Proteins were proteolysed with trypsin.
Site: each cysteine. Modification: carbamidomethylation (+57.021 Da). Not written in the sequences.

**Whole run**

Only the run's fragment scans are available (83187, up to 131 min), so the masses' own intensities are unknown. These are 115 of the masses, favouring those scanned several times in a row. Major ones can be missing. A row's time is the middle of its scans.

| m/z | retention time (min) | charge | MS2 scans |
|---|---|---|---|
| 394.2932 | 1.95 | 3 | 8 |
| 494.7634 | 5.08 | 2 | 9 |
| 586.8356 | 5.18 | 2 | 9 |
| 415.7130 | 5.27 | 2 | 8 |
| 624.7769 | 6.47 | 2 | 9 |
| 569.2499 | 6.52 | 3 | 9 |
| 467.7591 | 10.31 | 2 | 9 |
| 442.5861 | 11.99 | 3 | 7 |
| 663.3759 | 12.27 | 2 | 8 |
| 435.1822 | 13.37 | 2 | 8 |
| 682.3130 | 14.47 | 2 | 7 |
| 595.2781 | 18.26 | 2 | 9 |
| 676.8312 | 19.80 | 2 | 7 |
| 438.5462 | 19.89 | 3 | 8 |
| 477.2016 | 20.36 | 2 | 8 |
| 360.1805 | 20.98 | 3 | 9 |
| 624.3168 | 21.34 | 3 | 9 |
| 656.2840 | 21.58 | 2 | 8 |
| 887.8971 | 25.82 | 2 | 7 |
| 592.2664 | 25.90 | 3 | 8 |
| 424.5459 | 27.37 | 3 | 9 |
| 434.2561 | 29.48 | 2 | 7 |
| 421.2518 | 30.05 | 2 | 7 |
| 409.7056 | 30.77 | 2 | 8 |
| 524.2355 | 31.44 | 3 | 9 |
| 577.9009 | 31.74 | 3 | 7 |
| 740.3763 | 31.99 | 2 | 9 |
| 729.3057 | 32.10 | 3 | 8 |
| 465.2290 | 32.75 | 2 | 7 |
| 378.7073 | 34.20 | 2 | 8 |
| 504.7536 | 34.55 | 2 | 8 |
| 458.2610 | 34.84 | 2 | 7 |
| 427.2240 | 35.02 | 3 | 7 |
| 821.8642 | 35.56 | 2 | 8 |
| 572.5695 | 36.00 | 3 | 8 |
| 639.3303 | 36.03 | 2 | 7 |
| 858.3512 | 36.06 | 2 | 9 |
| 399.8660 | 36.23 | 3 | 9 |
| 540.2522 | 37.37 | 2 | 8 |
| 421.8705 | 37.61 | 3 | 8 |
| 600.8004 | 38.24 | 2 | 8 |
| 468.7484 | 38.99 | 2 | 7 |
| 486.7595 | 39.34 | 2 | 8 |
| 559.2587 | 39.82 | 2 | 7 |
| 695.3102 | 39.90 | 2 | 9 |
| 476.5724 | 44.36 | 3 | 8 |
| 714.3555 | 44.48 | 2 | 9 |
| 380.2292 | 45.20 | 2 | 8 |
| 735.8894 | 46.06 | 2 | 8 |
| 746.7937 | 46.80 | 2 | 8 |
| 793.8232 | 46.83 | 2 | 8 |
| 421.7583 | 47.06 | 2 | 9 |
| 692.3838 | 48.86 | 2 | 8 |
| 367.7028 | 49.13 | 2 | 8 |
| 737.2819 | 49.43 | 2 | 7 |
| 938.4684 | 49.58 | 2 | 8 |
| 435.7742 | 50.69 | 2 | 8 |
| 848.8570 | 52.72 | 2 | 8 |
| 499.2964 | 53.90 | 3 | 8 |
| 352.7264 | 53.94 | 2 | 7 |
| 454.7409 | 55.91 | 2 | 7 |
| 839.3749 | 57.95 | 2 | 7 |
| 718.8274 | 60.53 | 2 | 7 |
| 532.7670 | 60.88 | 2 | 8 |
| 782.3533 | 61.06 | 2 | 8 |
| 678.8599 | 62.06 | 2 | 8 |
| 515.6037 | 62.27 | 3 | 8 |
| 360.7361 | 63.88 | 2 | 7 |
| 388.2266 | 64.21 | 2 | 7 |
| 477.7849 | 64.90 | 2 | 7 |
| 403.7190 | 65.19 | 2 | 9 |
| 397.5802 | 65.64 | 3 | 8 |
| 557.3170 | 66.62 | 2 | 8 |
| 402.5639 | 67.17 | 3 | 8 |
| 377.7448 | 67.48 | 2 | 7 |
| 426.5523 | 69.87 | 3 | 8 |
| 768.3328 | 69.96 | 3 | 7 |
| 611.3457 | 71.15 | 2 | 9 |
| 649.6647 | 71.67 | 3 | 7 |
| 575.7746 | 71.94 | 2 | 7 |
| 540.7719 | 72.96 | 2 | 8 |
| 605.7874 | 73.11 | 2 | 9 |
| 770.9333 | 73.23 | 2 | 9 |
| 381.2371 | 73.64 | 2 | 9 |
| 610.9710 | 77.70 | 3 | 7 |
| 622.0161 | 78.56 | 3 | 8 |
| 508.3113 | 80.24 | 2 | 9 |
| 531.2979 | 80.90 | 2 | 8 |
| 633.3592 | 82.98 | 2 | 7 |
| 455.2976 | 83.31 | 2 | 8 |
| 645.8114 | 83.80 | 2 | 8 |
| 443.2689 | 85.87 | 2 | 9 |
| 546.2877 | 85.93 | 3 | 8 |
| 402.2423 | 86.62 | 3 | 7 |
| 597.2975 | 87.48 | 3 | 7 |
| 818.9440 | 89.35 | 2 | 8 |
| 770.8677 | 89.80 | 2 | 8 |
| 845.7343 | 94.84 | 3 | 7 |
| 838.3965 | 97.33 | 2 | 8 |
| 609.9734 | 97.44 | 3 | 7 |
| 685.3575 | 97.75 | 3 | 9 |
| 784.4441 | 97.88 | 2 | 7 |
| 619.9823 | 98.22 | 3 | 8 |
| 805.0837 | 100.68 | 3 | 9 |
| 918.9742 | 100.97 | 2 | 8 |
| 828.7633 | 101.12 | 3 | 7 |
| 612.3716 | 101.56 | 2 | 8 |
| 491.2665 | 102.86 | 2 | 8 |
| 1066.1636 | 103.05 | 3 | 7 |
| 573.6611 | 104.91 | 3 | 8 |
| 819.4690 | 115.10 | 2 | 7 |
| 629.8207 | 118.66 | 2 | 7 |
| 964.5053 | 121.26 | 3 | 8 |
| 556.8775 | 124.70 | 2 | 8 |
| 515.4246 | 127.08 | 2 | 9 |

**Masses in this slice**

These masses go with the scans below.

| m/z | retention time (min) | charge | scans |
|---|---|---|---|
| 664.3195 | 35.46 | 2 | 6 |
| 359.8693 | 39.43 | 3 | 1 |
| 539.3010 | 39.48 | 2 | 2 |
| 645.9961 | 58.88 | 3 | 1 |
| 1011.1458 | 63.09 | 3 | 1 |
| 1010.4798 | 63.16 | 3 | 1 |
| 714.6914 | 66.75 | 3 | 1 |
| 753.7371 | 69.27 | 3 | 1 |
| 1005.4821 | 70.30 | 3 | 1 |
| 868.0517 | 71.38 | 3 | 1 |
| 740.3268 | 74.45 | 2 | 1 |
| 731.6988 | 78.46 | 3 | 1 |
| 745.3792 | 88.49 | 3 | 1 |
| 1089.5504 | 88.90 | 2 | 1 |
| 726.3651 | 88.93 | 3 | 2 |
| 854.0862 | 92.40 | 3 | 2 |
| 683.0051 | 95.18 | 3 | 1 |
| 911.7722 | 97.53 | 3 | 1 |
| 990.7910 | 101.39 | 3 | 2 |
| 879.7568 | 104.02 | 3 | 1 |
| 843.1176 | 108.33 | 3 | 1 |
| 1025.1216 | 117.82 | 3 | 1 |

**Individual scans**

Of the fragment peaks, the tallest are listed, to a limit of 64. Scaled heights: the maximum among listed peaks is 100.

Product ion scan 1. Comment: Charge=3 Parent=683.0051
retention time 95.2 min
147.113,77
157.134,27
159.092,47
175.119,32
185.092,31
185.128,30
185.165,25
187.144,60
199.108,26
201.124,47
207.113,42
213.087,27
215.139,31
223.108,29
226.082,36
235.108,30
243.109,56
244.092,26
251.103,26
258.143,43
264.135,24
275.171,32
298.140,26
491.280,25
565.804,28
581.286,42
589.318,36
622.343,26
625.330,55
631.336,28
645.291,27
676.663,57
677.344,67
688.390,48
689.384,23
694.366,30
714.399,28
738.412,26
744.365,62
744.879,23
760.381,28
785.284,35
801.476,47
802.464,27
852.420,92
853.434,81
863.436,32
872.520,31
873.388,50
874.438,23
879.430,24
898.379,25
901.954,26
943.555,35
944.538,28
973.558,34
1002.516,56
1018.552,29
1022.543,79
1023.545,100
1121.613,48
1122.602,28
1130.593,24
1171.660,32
Top candidate: QDVSEDEIKELEDQIQK selected as M+1
Chance of being right: 0.99
Peak identities: y1 = 147.11, y2 = 275.17, y5 = 631.34, y6 = 760.38, y8 = 1002.52, y9 = 1130.59, y9^2 = 565.80, y10^2 = 622.34, y14^2 = 852.42, y15^2 = 901.95, b2 = 244.09, y2-NH3 = 258.14, b2-H2O = 226.08, b7-H2O = 785.28, b8-H2O = 898.38, p-H2O^3 = 676.66

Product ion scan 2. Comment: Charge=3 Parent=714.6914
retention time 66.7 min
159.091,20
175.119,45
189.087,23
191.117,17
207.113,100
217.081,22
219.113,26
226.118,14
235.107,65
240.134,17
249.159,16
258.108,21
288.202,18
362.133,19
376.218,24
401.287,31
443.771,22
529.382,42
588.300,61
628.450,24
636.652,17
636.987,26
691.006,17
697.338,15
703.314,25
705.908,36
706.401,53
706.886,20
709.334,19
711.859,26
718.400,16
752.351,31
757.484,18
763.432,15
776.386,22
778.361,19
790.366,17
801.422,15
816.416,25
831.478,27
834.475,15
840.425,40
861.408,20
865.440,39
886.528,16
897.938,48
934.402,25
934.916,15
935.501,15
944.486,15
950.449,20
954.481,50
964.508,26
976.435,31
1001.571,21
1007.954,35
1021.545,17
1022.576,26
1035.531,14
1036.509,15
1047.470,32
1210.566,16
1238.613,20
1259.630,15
Top candidate: not identified

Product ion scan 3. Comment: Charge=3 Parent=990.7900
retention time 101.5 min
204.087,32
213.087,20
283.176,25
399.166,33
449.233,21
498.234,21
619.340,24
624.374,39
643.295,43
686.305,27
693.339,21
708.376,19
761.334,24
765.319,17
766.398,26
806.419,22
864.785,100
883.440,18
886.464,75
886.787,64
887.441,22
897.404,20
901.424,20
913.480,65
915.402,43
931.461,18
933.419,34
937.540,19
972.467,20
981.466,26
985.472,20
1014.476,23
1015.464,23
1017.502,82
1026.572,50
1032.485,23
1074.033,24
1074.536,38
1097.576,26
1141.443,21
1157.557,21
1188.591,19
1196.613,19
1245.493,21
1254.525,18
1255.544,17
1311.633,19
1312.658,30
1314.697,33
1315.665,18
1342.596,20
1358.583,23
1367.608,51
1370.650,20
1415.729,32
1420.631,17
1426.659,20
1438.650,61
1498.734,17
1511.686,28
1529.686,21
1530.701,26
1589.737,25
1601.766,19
Top candidate: GIASMHCSANTDLNGENTAIFFGLSGTGK
Chance of being right: 0.55
Not ruled out: GIAAM(ox)HCSANTDLNGENTAIFFGLSGTGK [0.35]
Peak identities for the leading candidate: y5 = 449.23, y7 = 619.34, y8 = 766.40, y9 = 913.48, y10 = 1026.57, y15 = 1498.73, b12 = 1245.49, b13 = 1358.58, b15^2 = 765.32

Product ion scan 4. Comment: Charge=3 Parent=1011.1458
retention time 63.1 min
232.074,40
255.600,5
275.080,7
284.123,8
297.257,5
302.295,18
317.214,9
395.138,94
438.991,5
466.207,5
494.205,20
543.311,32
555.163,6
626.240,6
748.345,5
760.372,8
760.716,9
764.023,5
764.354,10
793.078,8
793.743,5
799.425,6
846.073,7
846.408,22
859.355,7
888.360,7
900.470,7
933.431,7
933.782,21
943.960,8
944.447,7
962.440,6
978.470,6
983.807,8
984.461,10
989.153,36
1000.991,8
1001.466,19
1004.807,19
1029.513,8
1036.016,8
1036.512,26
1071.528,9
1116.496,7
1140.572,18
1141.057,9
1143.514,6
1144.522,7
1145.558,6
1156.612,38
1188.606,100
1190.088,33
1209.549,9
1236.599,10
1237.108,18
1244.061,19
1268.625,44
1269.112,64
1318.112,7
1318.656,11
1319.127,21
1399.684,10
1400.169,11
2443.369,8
Top candidate: CAYVCPHAAIRPVAM(ox)TADETANAPEGIK selected as M+2
Chance of being right: 0.85
Peak identities: y3 = 317.21, y5 = 543.31, y8 = 799.43, y9 = 900.47, y10 = 1029.51, y18^2 = 943.96, y20^2 = 1036.02, y21^2 = 1071.53, y23^2 = 1188.61, y24^2 = 1268.63, y26^2 = 1399.68, b2 = 232.07, b3 = 395.14, b4 = 494.21, b7 = 888.36, b10 = 1143.51, b23^2 = 1244.06, a4 = 466.21, p-NH3^3 = 1004.81, int PEG = 284.12, y20^2 13C = 1036.51, b10 13C = 1144.52

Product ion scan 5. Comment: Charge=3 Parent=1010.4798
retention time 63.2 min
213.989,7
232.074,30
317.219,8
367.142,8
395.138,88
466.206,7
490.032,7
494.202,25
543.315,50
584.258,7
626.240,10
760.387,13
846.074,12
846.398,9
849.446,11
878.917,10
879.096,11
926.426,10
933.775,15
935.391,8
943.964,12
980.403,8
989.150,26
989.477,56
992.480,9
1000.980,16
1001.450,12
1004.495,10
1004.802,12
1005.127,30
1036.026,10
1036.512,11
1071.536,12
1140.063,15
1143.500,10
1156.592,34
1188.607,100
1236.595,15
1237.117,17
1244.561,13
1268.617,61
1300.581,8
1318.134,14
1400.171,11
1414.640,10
Top candidate: CAYVCPHAAIRPVAM(ox)TADETANAPEGIK
Chance of being right: 0.90
Peak identities: y3 = 317.22, y5 = 543.32, y18^2 = 943.96, y20^2 = 1036.03, y21^2 = 1071.54, y22^2 = 1140.06, y23^2 = 1188.61, y24^2 = 1268.62, y25^2 = 1318.13, y25^3 = 879.10, b2 = 232.07, b3 = 395.14, b4 = 494.20, b10 = 1143.50, b18^2 = 1000.98, a3 = 367.14, p-CH4SO^3 = 989.15, p-H2O^3 = 1004.50, p-NH3^3 = 1004.80, p-CH4SO^3 13C = 989.48

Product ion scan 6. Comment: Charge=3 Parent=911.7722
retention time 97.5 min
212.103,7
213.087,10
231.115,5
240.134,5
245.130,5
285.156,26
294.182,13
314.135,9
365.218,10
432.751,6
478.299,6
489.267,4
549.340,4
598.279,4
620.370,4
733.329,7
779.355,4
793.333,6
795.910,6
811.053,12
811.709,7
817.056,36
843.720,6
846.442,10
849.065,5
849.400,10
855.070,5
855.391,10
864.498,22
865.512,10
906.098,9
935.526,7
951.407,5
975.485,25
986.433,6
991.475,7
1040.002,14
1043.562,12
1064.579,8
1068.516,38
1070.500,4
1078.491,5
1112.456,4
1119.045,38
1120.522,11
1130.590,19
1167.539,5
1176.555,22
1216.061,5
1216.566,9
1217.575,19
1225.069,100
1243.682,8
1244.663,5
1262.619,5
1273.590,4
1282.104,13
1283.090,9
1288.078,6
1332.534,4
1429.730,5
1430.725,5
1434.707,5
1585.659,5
Top candidate: GINPDTGEEETRPASDEAPFAALAFK
Chance of being right: 0.99
Peak identities: y2 = 294.18, y3 = 365.22, y4 = 478.30, y5 = 549.34, y6 = 620.37, y8 = 864.50, y8^2 = 432.75, y9 = 935.53, y10 = 1064.58, y14 = 1434.71, y15^2 = 795.91, y16^2 = 846.44, y18^2 = 975.49, y19^2 = 1040.00, y20^2 = 1068.52, y21^2 = 1119.05, y22^2 = 1176.56, y23^2 = 1225.07, y23^3 = 817.06, y24^2 = 1282.10, y24^3 = 855.07, b3 = 285.16, b6 = 598.28, y22-H2O^2 = 1167.54, y23-H2O^2 = 1216.06, y23-NH3^2 = 1216.57, y24-NH3^2 = 1273.59, p-NH3^3 = 906.10, int NP = 212.10, int PD = 213.09, int PF = 245.13, int PDT = 314.14

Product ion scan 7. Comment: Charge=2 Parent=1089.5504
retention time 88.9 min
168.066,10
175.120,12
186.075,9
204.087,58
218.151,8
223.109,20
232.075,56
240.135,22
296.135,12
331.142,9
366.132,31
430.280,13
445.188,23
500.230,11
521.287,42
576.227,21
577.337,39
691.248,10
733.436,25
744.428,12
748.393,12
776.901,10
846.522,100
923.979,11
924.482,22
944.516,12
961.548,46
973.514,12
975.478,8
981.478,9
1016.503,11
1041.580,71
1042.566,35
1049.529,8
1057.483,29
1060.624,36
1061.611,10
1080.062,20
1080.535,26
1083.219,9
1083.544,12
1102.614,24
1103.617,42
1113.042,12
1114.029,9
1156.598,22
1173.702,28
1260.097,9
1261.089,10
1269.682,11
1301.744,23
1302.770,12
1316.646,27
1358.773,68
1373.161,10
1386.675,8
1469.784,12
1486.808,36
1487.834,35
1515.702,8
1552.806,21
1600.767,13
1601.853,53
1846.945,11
Top candidate: ACVNMDQGGAIVDLRPYVAK selected as M+1
Chance of being right: 0.99
Peak identities: y2 = 218.15, y5 = 577.34, y6 = 733.44, y7 = 846.52, y8 = 961.55, y9 = 1060.62, y10 = 1173.70, y12 = 1301.74, y13 = 1358.77, y14 = 1486.81, y15 = 1601.85, y17 = 1846.95, y17^2 = 923.98, y18^2 = 973.51, b2 = 232.08, b3 = 331.14, b4 = 445.19, b5 = 576.23, b6 = 691.25, b15 = 1600.77, y8-NH3 = 944.52, y14-NH3 = 1469.78, p-NH3^2 = 1080.54, y17^2 13C = 924.48

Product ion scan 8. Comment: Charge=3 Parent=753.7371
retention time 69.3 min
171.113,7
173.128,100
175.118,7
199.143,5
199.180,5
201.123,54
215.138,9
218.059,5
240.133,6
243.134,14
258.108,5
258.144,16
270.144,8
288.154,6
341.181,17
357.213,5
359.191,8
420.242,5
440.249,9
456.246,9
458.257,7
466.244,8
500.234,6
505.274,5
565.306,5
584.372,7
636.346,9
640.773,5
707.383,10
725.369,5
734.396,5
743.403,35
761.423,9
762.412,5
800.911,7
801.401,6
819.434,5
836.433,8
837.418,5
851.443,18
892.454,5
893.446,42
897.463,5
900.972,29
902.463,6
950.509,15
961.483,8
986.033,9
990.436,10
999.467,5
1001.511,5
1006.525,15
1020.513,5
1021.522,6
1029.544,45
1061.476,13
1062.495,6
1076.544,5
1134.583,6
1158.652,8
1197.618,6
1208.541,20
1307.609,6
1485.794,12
Top candidate: TVSAVVTDPTEKPATPMISSVK selected as M+1
Chance of being right: 0.90
Peak identities: y4 = 420.24, y7 = 761.42, y11 = 1158.65, y14 = 1485.79, y14^2 = 743.40, y15^2 = 800.91, y16^2 = 851.44, y17^2 = 900.97, y18^2 = 950.51, y19^2 = 986.03, y20^2 = 1029.54, b2 = 201.12, b3 = 288.15, b4 = 359.19, b5 = 458.26, y14-H2O^2 = 734.40, y17-NH3^2 = 892.45, b3-H2O = 270.14, b4-H2O = 341.18, b5-H2O = 440.25, a2 = 173.13, int AV = 171.11, int VV = 199.14, int EK-H2O = 240.13, int EK = 258.14, int VSAV = 357.21, int PTEK = 456.25

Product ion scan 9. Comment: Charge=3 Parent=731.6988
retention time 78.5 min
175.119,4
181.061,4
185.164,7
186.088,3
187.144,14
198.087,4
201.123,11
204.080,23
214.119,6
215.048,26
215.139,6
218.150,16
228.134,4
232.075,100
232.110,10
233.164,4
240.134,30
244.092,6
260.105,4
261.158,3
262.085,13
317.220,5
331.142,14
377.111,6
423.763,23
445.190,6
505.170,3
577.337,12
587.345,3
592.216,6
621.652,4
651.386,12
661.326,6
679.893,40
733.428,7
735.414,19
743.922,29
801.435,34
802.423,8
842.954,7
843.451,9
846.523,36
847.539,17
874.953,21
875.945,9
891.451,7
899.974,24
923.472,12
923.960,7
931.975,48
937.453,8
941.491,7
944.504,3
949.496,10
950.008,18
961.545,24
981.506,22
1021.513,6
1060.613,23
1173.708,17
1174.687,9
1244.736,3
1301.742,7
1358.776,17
Top candidate: ACVNM(ox)DQGGAIVDLRPYVAK
Chance of being right: 0.99
Peak identities: y2 = 218.15, y3 = 317.22, y5 = 577.34, y6 = 733.43, y7 = 846.52, y7^2 = 423.76, y8 = 961.55, y9 = 1060.61, y10 = 1173.71, y10^2 = 587.35, y11 = 1244.74, y12 = 1301.74, y12^2 = 651.39, y13 = 1358.78, y13^2 = 679.89, y14^2 = 743.92, y15^2 = 801.44, y16^2 = 874.95, y17^2 = 931.98, y17^3 = 621.65, y18^2 = 981.51, b2 = 232.08, b3 = 331.14, b4 = 445.19, b5 = 592.22, y2-NH3 = 201.12, y14-NH3^2 = 735.41, y16-CH4SO^2 = 842.95, y17-CH4SO^2 = 899.97, y17-NH3^2 = 923.47, a2 = 204.08, int QG = 186.09, int VN = 214.12, int CV-CO = 232.11, int DQ = 244.09, int CV = 260.11, int NM(ox) = 262.09, int NM(ox)D = 377.11, int NM(ox)DQ = 505.17, y16-CH4SO^2 13C = 843.45

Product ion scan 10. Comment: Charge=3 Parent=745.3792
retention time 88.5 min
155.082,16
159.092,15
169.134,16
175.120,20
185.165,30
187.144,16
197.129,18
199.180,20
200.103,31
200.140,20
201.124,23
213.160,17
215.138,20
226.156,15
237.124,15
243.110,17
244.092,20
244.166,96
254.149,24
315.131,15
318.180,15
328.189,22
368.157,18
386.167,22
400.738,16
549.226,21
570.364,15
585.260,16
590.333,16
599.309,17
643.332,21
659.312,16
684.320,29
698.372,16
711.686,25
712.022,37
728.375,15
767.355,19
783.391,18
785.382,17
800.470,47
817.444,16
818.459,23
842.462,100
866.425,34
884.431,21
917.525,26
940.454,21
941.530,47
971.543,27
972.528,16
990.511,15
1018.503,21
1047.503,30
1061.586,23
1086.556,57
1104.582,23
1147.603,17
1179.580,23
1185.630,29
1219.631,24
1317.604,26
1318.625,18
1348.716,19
Top candidate: VPGVSEDVTYVDGNPLWEKK selected as M+2
Chance of being right: 0.99
Peak identities: y4 = 590.33, y6 = 800.47, y6^2 = 400.74, y8 = 971.54, y9 = 1086.56, y10 = 1185.63, y11 = 1348.72, y16^2 = 940.45, y18^2 = 1018.50, y19^3 = 711.69, b2 = 197.13, b3 = 254.15, b7 = 684.32, b8 = 783.39, b9 = 884.43, b10 = 1047.50, b13 = 1318.63, b9-H2O = 866.43, a2 = 169.13, a3 = 226.16, int VDGN = 386.17, W immonium = 159.09, y19^3 13C = 712.02

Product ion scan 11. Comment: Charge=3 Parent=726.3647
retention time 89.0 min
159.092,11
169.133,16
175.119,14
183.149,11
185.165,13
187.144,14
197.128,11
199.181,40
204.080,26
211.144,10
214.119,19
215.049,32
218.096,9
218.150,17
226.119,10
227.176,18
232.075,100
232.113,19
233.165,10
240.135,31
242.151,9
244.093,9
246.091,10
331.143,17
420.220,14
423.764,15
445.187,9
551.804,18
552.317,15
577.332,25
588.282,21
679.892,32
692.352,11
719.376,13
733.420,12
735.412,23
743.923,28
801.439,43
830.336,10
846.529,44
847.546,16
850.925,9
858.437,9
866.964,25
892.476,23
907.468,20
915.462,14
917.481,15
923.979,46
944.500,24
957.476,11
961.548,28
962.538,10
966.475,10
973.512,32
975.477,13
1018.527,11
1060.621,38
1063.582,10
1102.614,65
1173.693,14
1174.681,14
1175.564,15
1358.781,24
Relative to scan 9, this peptide measures about 16.00 Da lighter. Recurring here: scan 9's y7^2, y8, y9, y10, y13, y13^2, y14^2 and y15^2. Moved by the same mass, divided by the ion's charge: scan 9's y16^2 to 866.96, y17^2 to 923.98, y18^2 to 973.51.
Top candidate: ACVNMDQGGAIVDLRPYVAK
Chance of being right: 0.99
Peak identities: y2 = 218.15, y5 = 577.33, y7 = 846.53, y7^2 = 423.76, y8 = 961.55, y9 = 1060.62, y10 = 1173.69, y13 = 1358.78, y13^2 = 679.89, y14^2 = 743.92, y15^2 = 801.44, y16^2 = 866.96, y17^2 = 923.98, y18^2 = 973.51, b2 = 232.08, b3 = 331.14, b4 = 445.19, y14-NH3^2 = 735.41, y16-NH3^2 = 858.44, y17-NH3^2 = 915.46, a2 = 204.08, int VN = 214.12, int NM-CO = 218.10, int GAI = 242.15, int DQ = 244.09, int NM = 246.09

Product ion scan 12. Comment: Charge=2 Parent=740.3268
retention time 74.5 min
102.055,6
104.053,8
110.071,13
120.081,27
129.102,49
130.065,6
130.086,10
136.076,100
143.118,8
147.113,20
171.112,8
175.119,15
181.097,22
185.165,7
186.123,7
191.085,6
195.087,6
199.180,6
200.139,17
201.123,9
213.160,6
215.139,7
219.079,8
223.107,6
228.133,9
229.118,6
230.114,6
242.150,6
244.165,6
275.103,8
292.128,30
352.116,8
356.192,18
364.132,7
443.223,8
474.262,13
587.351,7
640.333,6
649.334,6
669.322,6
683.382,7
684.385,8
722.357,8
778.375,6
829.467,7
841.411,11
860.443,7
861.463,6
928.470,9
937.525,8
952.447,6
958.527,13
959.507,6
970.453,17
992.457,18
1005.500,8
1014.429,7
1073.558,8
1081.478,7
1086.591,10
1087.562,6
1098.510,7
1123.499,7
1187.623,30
Top candidate: MSYQETAYEVMK
Chance of being right: 0.99
Peak identities: y1 = 147.11, y5 = 669.32, y7 = 841.41, y8 = 970.45, y9 = 1098.51, b2 = 219.08, y1-H2O = 129.10, y1-NH3 = 130.09, y6-H2O = 722.36, y8-H2O = 952.45, y9-NH3 = 1081.48, b3-H2O = 364.13, a2 = 191.09, E immonium = 102.06, M immonium = 104.05, Y immonium = 136.08

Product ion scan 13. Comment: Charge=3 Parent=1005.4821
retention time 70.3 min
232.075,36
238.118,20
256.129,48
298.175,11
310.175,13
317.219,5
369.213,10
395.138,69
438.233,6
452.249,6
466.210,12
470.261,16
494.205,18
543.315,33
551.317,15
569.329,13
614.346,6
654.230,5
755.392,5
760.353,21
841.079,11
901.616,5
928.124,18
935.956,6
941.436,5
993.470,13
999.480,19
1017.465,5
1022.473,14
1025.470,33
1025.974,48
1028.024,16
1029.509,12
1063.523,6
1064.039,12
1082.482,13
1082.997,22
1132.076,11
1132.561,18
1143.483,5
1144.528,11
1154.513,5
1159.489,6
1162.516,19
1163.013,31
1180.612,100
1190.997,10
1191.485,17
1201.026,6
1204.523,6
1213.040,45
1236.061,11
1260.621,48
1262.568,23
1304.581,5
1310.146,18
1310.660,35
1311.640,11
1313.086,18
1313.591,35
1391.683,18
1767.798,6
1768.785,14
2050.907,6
Top candidate: CAYVCPHAAIRPVAMTADETANAPEGIK selected as M+1
Chance of being right: 0.90
Peak identities: y3 = 317.22, y5 = 543.32, y6 = 614.35, y10 = 1029.51, y11 = 1144.53, y18^2 = 935.96, y20^2 = 1028.02, y22^2 = 1132.08, y23^2 = 1180.61, y24^2 = 1260.62, y25^2 = 1310.15, y26^2 = 1391.68, y26^3 = 928.12, b2 = 232.08, b3 = 395.14, b4 = 494.21, b5 = 654.23, b23^2 = 1236.06, a4 = 466.21, p-NH3^3 = 999.48

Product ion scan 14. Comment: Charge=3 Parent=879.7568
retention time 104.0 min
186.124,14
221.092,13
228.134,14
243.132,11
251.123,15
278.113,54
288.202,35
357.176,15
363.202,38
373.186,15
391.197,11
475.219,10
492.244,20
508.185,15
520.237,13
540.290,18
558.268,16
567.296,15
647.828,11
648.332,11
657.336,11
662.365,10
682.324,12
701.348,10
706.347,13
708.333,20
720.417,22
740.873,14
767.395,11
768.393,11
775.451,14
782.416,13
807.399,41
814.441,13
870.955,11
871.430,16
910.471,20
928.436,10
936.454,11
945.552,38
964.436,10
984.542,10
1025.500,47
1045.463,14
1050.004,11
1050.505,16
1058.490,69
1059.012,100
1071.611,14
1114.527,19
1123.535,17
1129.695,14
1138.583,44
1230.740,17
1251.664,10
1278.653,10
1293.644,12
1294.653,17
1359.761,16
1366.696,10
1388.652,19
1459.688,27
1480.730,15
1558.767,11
Top candidate: YGGLEPFQNAVAGTGKFTDDCFIK selected as M+2
Chance of being right: 0.40
Not ruled out: YGGLEPFQN(deam)AVAGTGKFTDDCFIK selected as M+1 [0.35]; YGGLEPFQ(deam)NAVAGTGKFTDDCFIK selected as M+1 [0.10]
Peak identities for the leading candidate: y4 = 567.30, y5 = 682.32, y8 = 1045.46, y12 = 1388.65, y13 = 1459.69, y14 = 1558.77, y17^2 = 936.45, b2 = 221.09, b3 = 278.11, b4 = 391.20, b5 = 520.24, y19-NH3^2 = 1050.00, y20-NH3^2 = 1114.53, b4-H2O = 373.19, a4 = 363.20, a5 = 492.24, y19-NH3^2 13C = 1050.51

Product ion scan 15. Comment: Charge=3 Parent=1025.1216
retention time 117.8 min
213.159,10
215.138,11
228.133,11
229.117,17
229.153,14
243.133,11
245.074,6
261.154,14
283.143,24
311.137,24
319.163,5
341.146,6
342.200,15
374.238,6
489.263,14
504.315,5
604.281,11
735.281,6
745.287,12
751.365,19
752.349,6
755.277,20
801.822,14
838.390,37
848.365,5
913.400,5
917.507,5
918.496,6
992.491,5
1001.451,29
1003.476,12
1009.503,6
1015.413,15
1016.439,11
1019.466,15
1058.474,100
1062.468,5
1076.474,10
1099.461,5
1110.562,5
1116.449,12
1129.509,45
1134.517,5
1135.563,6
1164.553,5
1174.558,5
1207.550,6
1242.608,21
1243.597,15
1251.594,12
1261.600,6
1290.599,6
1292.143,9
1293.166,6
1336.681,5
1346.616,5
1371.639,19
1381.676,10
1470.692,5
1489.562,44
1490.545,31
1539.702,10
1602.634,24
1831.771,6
Top candidate: YFVDDDPYTDEELVELAGYSFDDLNK selected as M+1
Chance of being right: 0.99
Peak identities: y2 = 261.15, y3 = 374.24, y4 = 489.26, y6 = 751.37, y7 = 838.39, y8 = 1001.45, y9 = 1058.47, y10 = 1129.51, y11 = 1242.61, y12 = 1371.64, y13 = 1470.69, b2 = 311.14, b6 = 755.28, b8 = 1015.41, b9 = 1116.45, b12 = 1489.56, b13 = 1602.63, a2 = 283.14, int LV = 213.16, int EL-CO = 215.14, int LN = 228.13, int VE = 229.12, int EL = 243.13, int DE = 245.07, int ELV = 342.20, int PYTDEE = 735.28

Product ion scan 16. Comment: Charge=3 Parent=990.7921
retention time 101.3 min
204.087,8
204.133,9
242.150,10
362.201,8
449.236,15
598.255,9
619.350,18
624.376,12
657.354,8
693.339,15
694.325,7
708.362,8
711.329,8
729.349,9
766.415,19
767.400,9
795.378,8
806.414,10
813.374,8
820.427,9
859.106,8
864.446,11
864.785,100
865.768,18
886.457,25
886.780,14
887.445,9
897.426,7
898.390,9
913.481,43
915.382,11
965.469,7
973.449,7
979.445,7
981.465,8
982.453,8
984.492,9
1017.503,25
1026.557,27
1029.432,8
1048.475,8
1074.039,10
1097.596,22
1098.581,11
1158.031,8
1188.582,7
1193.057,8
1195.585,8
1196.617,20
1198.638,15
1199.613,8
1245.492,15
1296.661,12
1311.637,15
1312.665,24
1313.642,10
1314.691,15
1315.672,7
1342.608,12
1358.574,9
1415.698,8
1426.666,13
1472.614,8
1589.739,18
Top candidate: GIASMHCSANTDLNGENTAIFFGLSGTGK
Chance of being right: 0.55
Not ruled out: GIAAM(ox)HCSANTDLNGENTAIFFGLSGTGK [0.35]
Peak identities for the leading candidate: y2 = 204.13, y4 = 362.20, y5 = 449.24, y7 = 619.35, y8 = 766.42, y9 = 913.48, y10 = 1026.56, y11 = 1097.60, y12 = 1198.64, y13 = 1312.67, b3 = 242.15, b9 = 915.38, b10 = 1029.43, b12 = 1245.49, b13 = 1358.57, b14 = 1472.61

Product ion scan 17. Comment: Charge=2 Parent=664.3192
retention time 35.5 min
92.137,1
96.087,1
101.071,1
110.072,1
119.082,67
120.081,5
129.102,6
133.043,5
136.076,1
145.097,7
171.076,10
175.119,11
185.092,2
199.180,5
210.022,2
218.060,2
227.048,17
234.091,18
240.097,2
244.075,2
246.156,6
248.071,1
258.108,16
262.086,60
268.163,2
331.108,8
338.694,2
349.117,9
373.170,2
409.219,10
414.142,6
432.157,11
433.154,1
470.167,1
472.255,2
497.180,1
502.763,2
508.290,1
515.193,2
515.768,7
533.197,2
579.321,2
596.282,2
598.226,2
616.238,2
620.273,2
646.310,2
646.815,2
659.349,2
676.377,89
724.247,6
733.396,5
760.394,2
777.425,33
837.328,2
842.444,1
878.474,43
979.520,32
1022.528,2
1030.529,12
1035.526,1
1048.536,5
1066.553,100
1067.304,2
Top candidate: TCSTTTPAVYAR
Chance of being right: 0.99
Peak identities: y1 = 175.12, y2 = 246.16, y3 = 409.22, y4 = 508.29, y5 = 579.32, y6 = 676.38, y6^2 = 338.69, y7 = 777.43, y8 = 878.47, y9 = 979.52, y10 = 1066.55, b2 = 262.09, b3 = 349.12, y6-NH3 = 659.35, y7-NH3 = 760.39, y10-H2O = 1048.54, b2-H2O = 244.08, b3-H2O = 331.11, b4-H2O = 432.16, b5-H2O = 533.20, a2 = 234.09, int CS = 248.07, C(cam) immonium = 133.04, Y immonium = 136.08

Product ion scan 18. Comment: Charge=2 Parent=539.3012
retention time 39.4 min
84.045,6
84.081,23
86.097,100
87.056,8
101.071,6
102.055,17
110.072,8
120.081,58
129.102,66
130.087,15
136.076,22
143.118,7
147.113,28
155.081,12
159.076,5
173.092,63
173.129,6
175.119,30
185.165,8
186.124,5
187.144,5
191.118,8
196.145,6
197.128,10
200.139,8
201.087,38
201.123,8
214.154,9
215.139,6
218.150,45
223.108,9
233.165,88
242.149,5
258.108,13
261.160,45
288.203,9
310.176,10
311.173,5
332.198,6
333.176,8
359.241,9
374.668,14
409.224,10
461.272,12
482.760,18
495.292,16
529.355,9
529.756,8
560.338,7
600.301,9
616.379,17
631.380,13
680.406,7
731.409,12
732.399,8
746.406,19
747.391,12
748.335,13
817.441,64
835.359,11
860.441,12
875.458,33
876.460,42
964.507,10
Top candidate: LFADAVKDAK
Chance of being right: 0.99
Peak identities: y1 = 147.11, y2 = 218.15, y3 = 333.18, y4 = 461.27, y5 = 560.34, y6 = 631.38, y7 = 746.41, y8 = 817.44, y8^2 = 409.22, y9 = 964.51, y9^2 = 482.76, b2 = 261.16, b3 = 332.20, b8 = 860.44, y1-H2O = 129.10, y1-NH3 = 130.09, y2-H2O = 200.14, y2-NH3 = 201.12, a2 = 233.17, int ADA = 258.11, K-NH3 immonium = 84.08, L/I immonium = 86.10, F immonium = 120.08

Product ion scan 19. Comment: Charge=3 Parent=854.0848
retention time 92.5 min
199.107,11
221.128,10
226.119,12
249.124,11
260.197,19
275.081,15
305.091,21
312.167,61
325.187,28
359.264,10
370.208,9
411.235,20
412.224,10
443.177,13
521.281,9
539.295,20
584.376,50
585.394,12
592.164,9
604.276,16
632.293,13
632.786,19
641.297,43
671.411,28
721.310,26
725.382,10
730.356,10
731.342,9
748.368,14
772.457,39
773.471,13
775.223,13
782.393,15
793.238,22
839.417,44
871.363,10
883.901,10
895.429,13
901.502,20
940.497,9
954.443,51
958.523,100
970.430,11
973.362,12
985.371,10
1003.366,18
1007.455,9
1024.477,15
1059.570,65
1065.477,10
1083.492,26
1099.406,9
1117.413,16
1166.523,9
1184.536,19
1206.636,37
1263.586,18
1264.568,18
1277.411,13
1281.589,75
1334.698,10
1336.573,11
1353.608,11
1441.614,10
Top candidate: VAAQNTYFENSGAFTGETSPQVLK selected as M+1
Chance of being right: 0.99
Peak identities: y2 = 260.20, y3 = 359.26, y5 = 584.38, y6 = 671.41, y7 = 772.46, y8 = 901.50, y9 = 958.52, y10 = 1059.57, y11 = 1206.64, y13 = 1334.70, b4 = 370.21, b7 = 748.37, b8 = 895.43, b9 = 1024.48, b13 = 1353.61, y10-H2O^2 = 521.28, b7-H2O = 730.36, b7-NH3 = 731.34, b9-NH3 = 1007.46, b12-H2O = 1264.57, b13-NH3 = 1336.57, int PQV = 325.19

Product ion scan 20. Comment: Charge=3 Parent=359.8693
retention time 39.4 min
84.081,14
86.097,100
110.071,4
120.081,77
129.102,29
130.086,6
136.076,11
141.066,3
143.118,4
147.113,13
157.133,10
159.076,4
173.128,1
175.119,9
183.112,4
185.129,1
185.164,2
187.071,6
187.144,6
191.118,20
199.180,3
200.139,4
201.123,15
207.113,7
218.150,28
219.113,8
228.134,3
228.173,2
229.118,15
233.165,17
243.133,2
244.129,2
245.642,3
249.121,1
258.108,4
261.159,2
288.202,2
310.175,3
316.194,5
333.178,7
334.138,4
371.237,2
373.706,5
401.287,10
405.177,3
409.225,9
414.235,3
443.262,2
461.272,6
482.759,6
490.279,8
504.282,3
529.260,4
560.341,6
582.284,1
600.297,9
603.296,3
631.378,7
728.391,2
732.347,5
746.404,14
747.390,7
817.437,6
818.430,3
The same neutral mass as scan 18, at another charge and at about the same time. Recurring here: scan 18's y3, y4, y5, y6, y7, y8, y8^2 and y9^2.
Top candidate: LFADAVKDAK
Chance of being right: 0.99
Peak identities: y1 = 147.11, y2 = 218.15, y3 = 333.18, y4 = 461.27, y5 = 560.34, y6 = 631.38, y6^2 = 316.19, y7 = 746.40, y7^2 = 373.71, y8 = 817.44, y8^2 = 409.23, y9^2 = 482.76, b2 = 261.16, y1-H2O = 129.10, y1-NH3 = 130.09, y2-H2O = 200.14, y2-NH3 = 201.12, y4-H2O = 443.26, b7-NH3 = 728.39, a2 = 233.17, int AD-CO = 159.08, int AD = 187.07, int FA-CO = 191.12, int FA = 219.11, int VK = 228.17, int KD = 244.13, int ADA = 258.11, int FAD = 334.14, int FADA = 405.18, int DAVK = 414.24, K-NH3 immonium = 84.08, L/I immonium = 86.10, F immonium = 120.08

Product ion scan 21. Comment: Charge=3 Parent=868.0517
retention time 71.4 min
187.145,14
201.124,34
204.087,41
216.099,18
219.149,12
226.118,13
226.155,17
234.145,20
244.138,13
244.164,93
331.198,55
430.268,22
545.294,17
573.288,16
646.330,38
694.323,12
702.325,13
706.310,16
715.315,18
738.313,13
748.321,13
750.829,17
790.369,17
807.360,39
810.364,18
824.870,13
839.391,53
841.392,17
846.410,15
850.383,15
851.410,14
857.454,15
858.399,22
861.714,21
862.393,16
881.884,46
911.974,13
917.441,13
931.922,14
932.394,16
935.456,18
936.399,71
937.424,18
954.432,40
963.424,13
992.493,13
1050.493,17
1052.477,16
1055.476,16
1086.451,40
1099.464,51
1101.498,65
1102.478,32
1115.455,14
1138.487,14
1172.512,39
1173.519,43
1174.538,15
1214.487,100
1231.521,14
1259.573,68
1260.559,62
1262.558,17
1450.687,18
Top candidate: YREETQEYDKSAFDYMDVSPK selected as M+1
Chance of being right: 0.99
Peak identities: y2 = 244.16, y3 = 331.20, y4 = 430.27, y5 = 545.29, y7 = 839.39, y8 = 954.43, y9 = 1101.50, y10 = 1172.51, y11 = 1259.57, y12^2 = 694.32, b6 = 807.36, b7 = 936.40, b8 = 1099.46, b9 = 1214.49, b11^2 = 715.32, b12^2 = 750.83, b14^2 = 881.88, b15^2 = 963.42, b17^2 = 1086.45, y2-H2O = 226.16, y14-NH3^2 = 824.87, b11-H2O^2 = 706.31, p-H2O^3 = 861.71, y10 13C = 1173.52

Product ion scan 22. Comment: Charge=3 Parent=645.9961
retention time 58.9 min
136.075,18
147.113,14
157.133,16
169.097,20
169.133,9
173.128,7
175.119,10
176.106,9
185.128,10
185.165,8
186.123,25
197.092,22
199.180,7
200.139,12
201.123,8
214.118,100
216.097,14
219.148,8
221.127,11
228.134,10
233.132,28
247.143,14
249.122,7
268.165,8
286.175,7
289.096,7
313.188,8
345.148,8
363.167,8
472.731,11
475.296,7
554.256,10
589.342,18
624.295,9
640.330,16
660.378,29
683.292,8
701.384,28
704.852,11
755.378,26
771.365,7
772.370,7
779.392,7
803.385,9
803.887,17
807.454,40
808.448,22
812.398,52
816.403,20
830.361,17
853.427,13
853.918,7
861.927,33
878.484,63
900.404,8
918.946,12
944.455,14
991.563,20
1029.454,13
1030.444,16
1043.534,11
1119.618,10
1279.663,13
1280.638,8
Top candidate: VNVNTECQIAFANATRK
Chance of being right: 0.99
Peak identities: y1 = 147.11, y4 = 475.30, y5 = 589.34, y6 = 660.38, y7 = 807.45, y8 = 878.48, y9 = 991.56, y10 = 1119.62, y11 = 1279.66, y11^2 = 640.33, y12^2 = 704.85, y13^2 = 755.38, y14^2 = 812.40, y15^2 = 861.93, y16^2 = 918.95, b2 = 214.12, b3 = 313.19, y14-H2O^2 = 803.39, y14-NH3^2 = 803.89, y15-NH3^2 = 853.43, b2-NH3 = 197.09, a2 = 186.12, int IA-CO = 157.13, int IA = 185.13, int NT = 216.10, int CQ = 289.10

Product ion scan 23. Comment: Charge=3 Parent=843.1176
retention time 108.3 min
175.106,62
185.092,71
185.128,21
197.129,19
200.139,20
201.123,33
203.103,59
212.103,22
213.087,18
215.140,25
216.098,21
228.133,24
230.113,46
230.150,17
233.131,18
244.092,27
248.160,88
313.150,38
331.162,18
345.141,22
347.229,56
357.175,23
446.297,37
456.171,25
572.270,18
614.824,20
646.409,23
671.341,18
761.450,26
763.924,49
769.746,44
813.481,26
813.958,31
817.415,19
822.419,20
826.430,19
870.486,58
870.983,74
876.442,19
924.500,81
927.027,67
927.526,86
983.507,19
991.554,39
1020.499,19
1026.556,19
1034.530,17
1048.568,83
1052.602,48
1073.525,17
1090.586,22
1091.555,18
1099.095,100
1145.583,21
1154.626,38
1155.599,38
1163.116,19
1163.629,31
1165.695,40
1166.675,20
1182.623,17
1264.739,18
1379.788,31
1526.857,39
Top candidate: TTQTNELNVFDVLKYDTVVVTK
Chance of being right: 0.99
Peak identities: y2 = 248.16, y3 = 347.23, y4 = 446.30, y6 = 646.41, y7 = 761.45, y8 = 924.50, y9 = 1052.60, y10 = 1165.70, y11 = 1264.74, y12 = 1379.79, y13 = 1526.86, y13^2 = 763.92, y15^2 = 870.49, y16^2 = 927.03, y17^2 = 991.55, y18^2 = 1048.57, y19^2 = 1099.10, y20^2 = 1163.12, b2 = 203.10, b3 = 331.16, y2-H2O = 230.15, y4-NH3^2 = 215.14, y19-NH3^2 = 1090.59, y20-NH3^2 = 1154.63, b2-H2O = 185.09, b3-H2O = 313.15, b21-NH3^2 = 1182.62, a2 = 175.11, int LN-CO = 200.14, int TV = 201.12, int TQ-H2O = 212.10, int TN = 216.10, int LN = 228.13, int TQ = 230.11, int NE = 244.09, int TNE = 345.14, int NEL = 357.18, y15^2 13C = 870.98, y16^2 13C = 927.53

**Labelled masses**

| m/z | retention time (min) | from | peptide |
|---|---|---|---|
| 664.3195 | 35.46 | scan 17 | TCSTTTPAVYAR |
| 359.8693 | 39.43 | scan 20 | LFADAVKDAK |
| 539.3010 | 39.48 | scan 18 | LFADAVKDAK |
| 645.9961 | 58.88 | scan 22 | VNVNTECQIAFANATRK |
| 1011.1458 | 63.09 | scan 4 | CAYVCPHAAIRPVAM(ox)TADETANAPEGIK selected as M+2 |
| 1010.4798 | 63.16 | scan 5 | CAYVCPHAAIRPVAM(ox)TADETANAPEGIK |
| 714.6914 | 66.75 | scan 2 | unknown |
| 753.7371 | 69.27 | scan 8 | TVSAVVTDPTEKPATPMISSVK selected as M+1 |
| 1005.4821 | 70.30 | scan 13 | CAYVCPHAAIRPVAMTADETANAPEGIK selected as M+1 |
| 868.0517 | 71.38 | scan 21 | YREETQEYDKSAFDYMDVSPK selected as M+1 |
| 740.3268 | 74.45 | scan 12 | MSYQETAYEVMK |
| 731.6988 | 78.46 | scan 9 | ACVNM(ox)DQGGAIVDLRPYVAK |
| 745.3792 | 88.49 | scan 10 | VPGVSEDVTYVDGNPLWEKK selected as M+2 |
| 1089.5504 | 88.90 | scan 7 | ACVNMDQGGAIVDLRPYVAK selected as M+1 |
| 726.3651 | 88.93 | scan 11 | ACVNMDQGGAIVDLRPYVAK |
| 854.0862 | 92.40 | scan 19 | VAAQNTYFENSGAFTGETSPQVLK selected as M+1 |
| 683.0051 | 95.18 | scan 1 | QDVSEDEIKELEDQIQK selected as M+1 |
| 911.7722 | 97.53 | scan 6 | GINPDTGEEETRPASDEAPFAALAFK |
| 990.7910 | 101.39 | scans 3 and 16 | GIASMHCSANTDLNGENTAIFFGLSGTGK (uncertain) |
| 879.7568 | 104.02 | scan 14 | YGGLEPFQNAVAGTGKFTDDCFIK selected as M+2 (uncertain) |
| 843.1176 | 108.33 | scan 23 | TTQTNELNVFDVLKYDTVVVTK |
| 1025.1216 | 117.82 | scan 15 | YFVDDDPYTDEELVELAGYSFDDLNK selected as M+1 |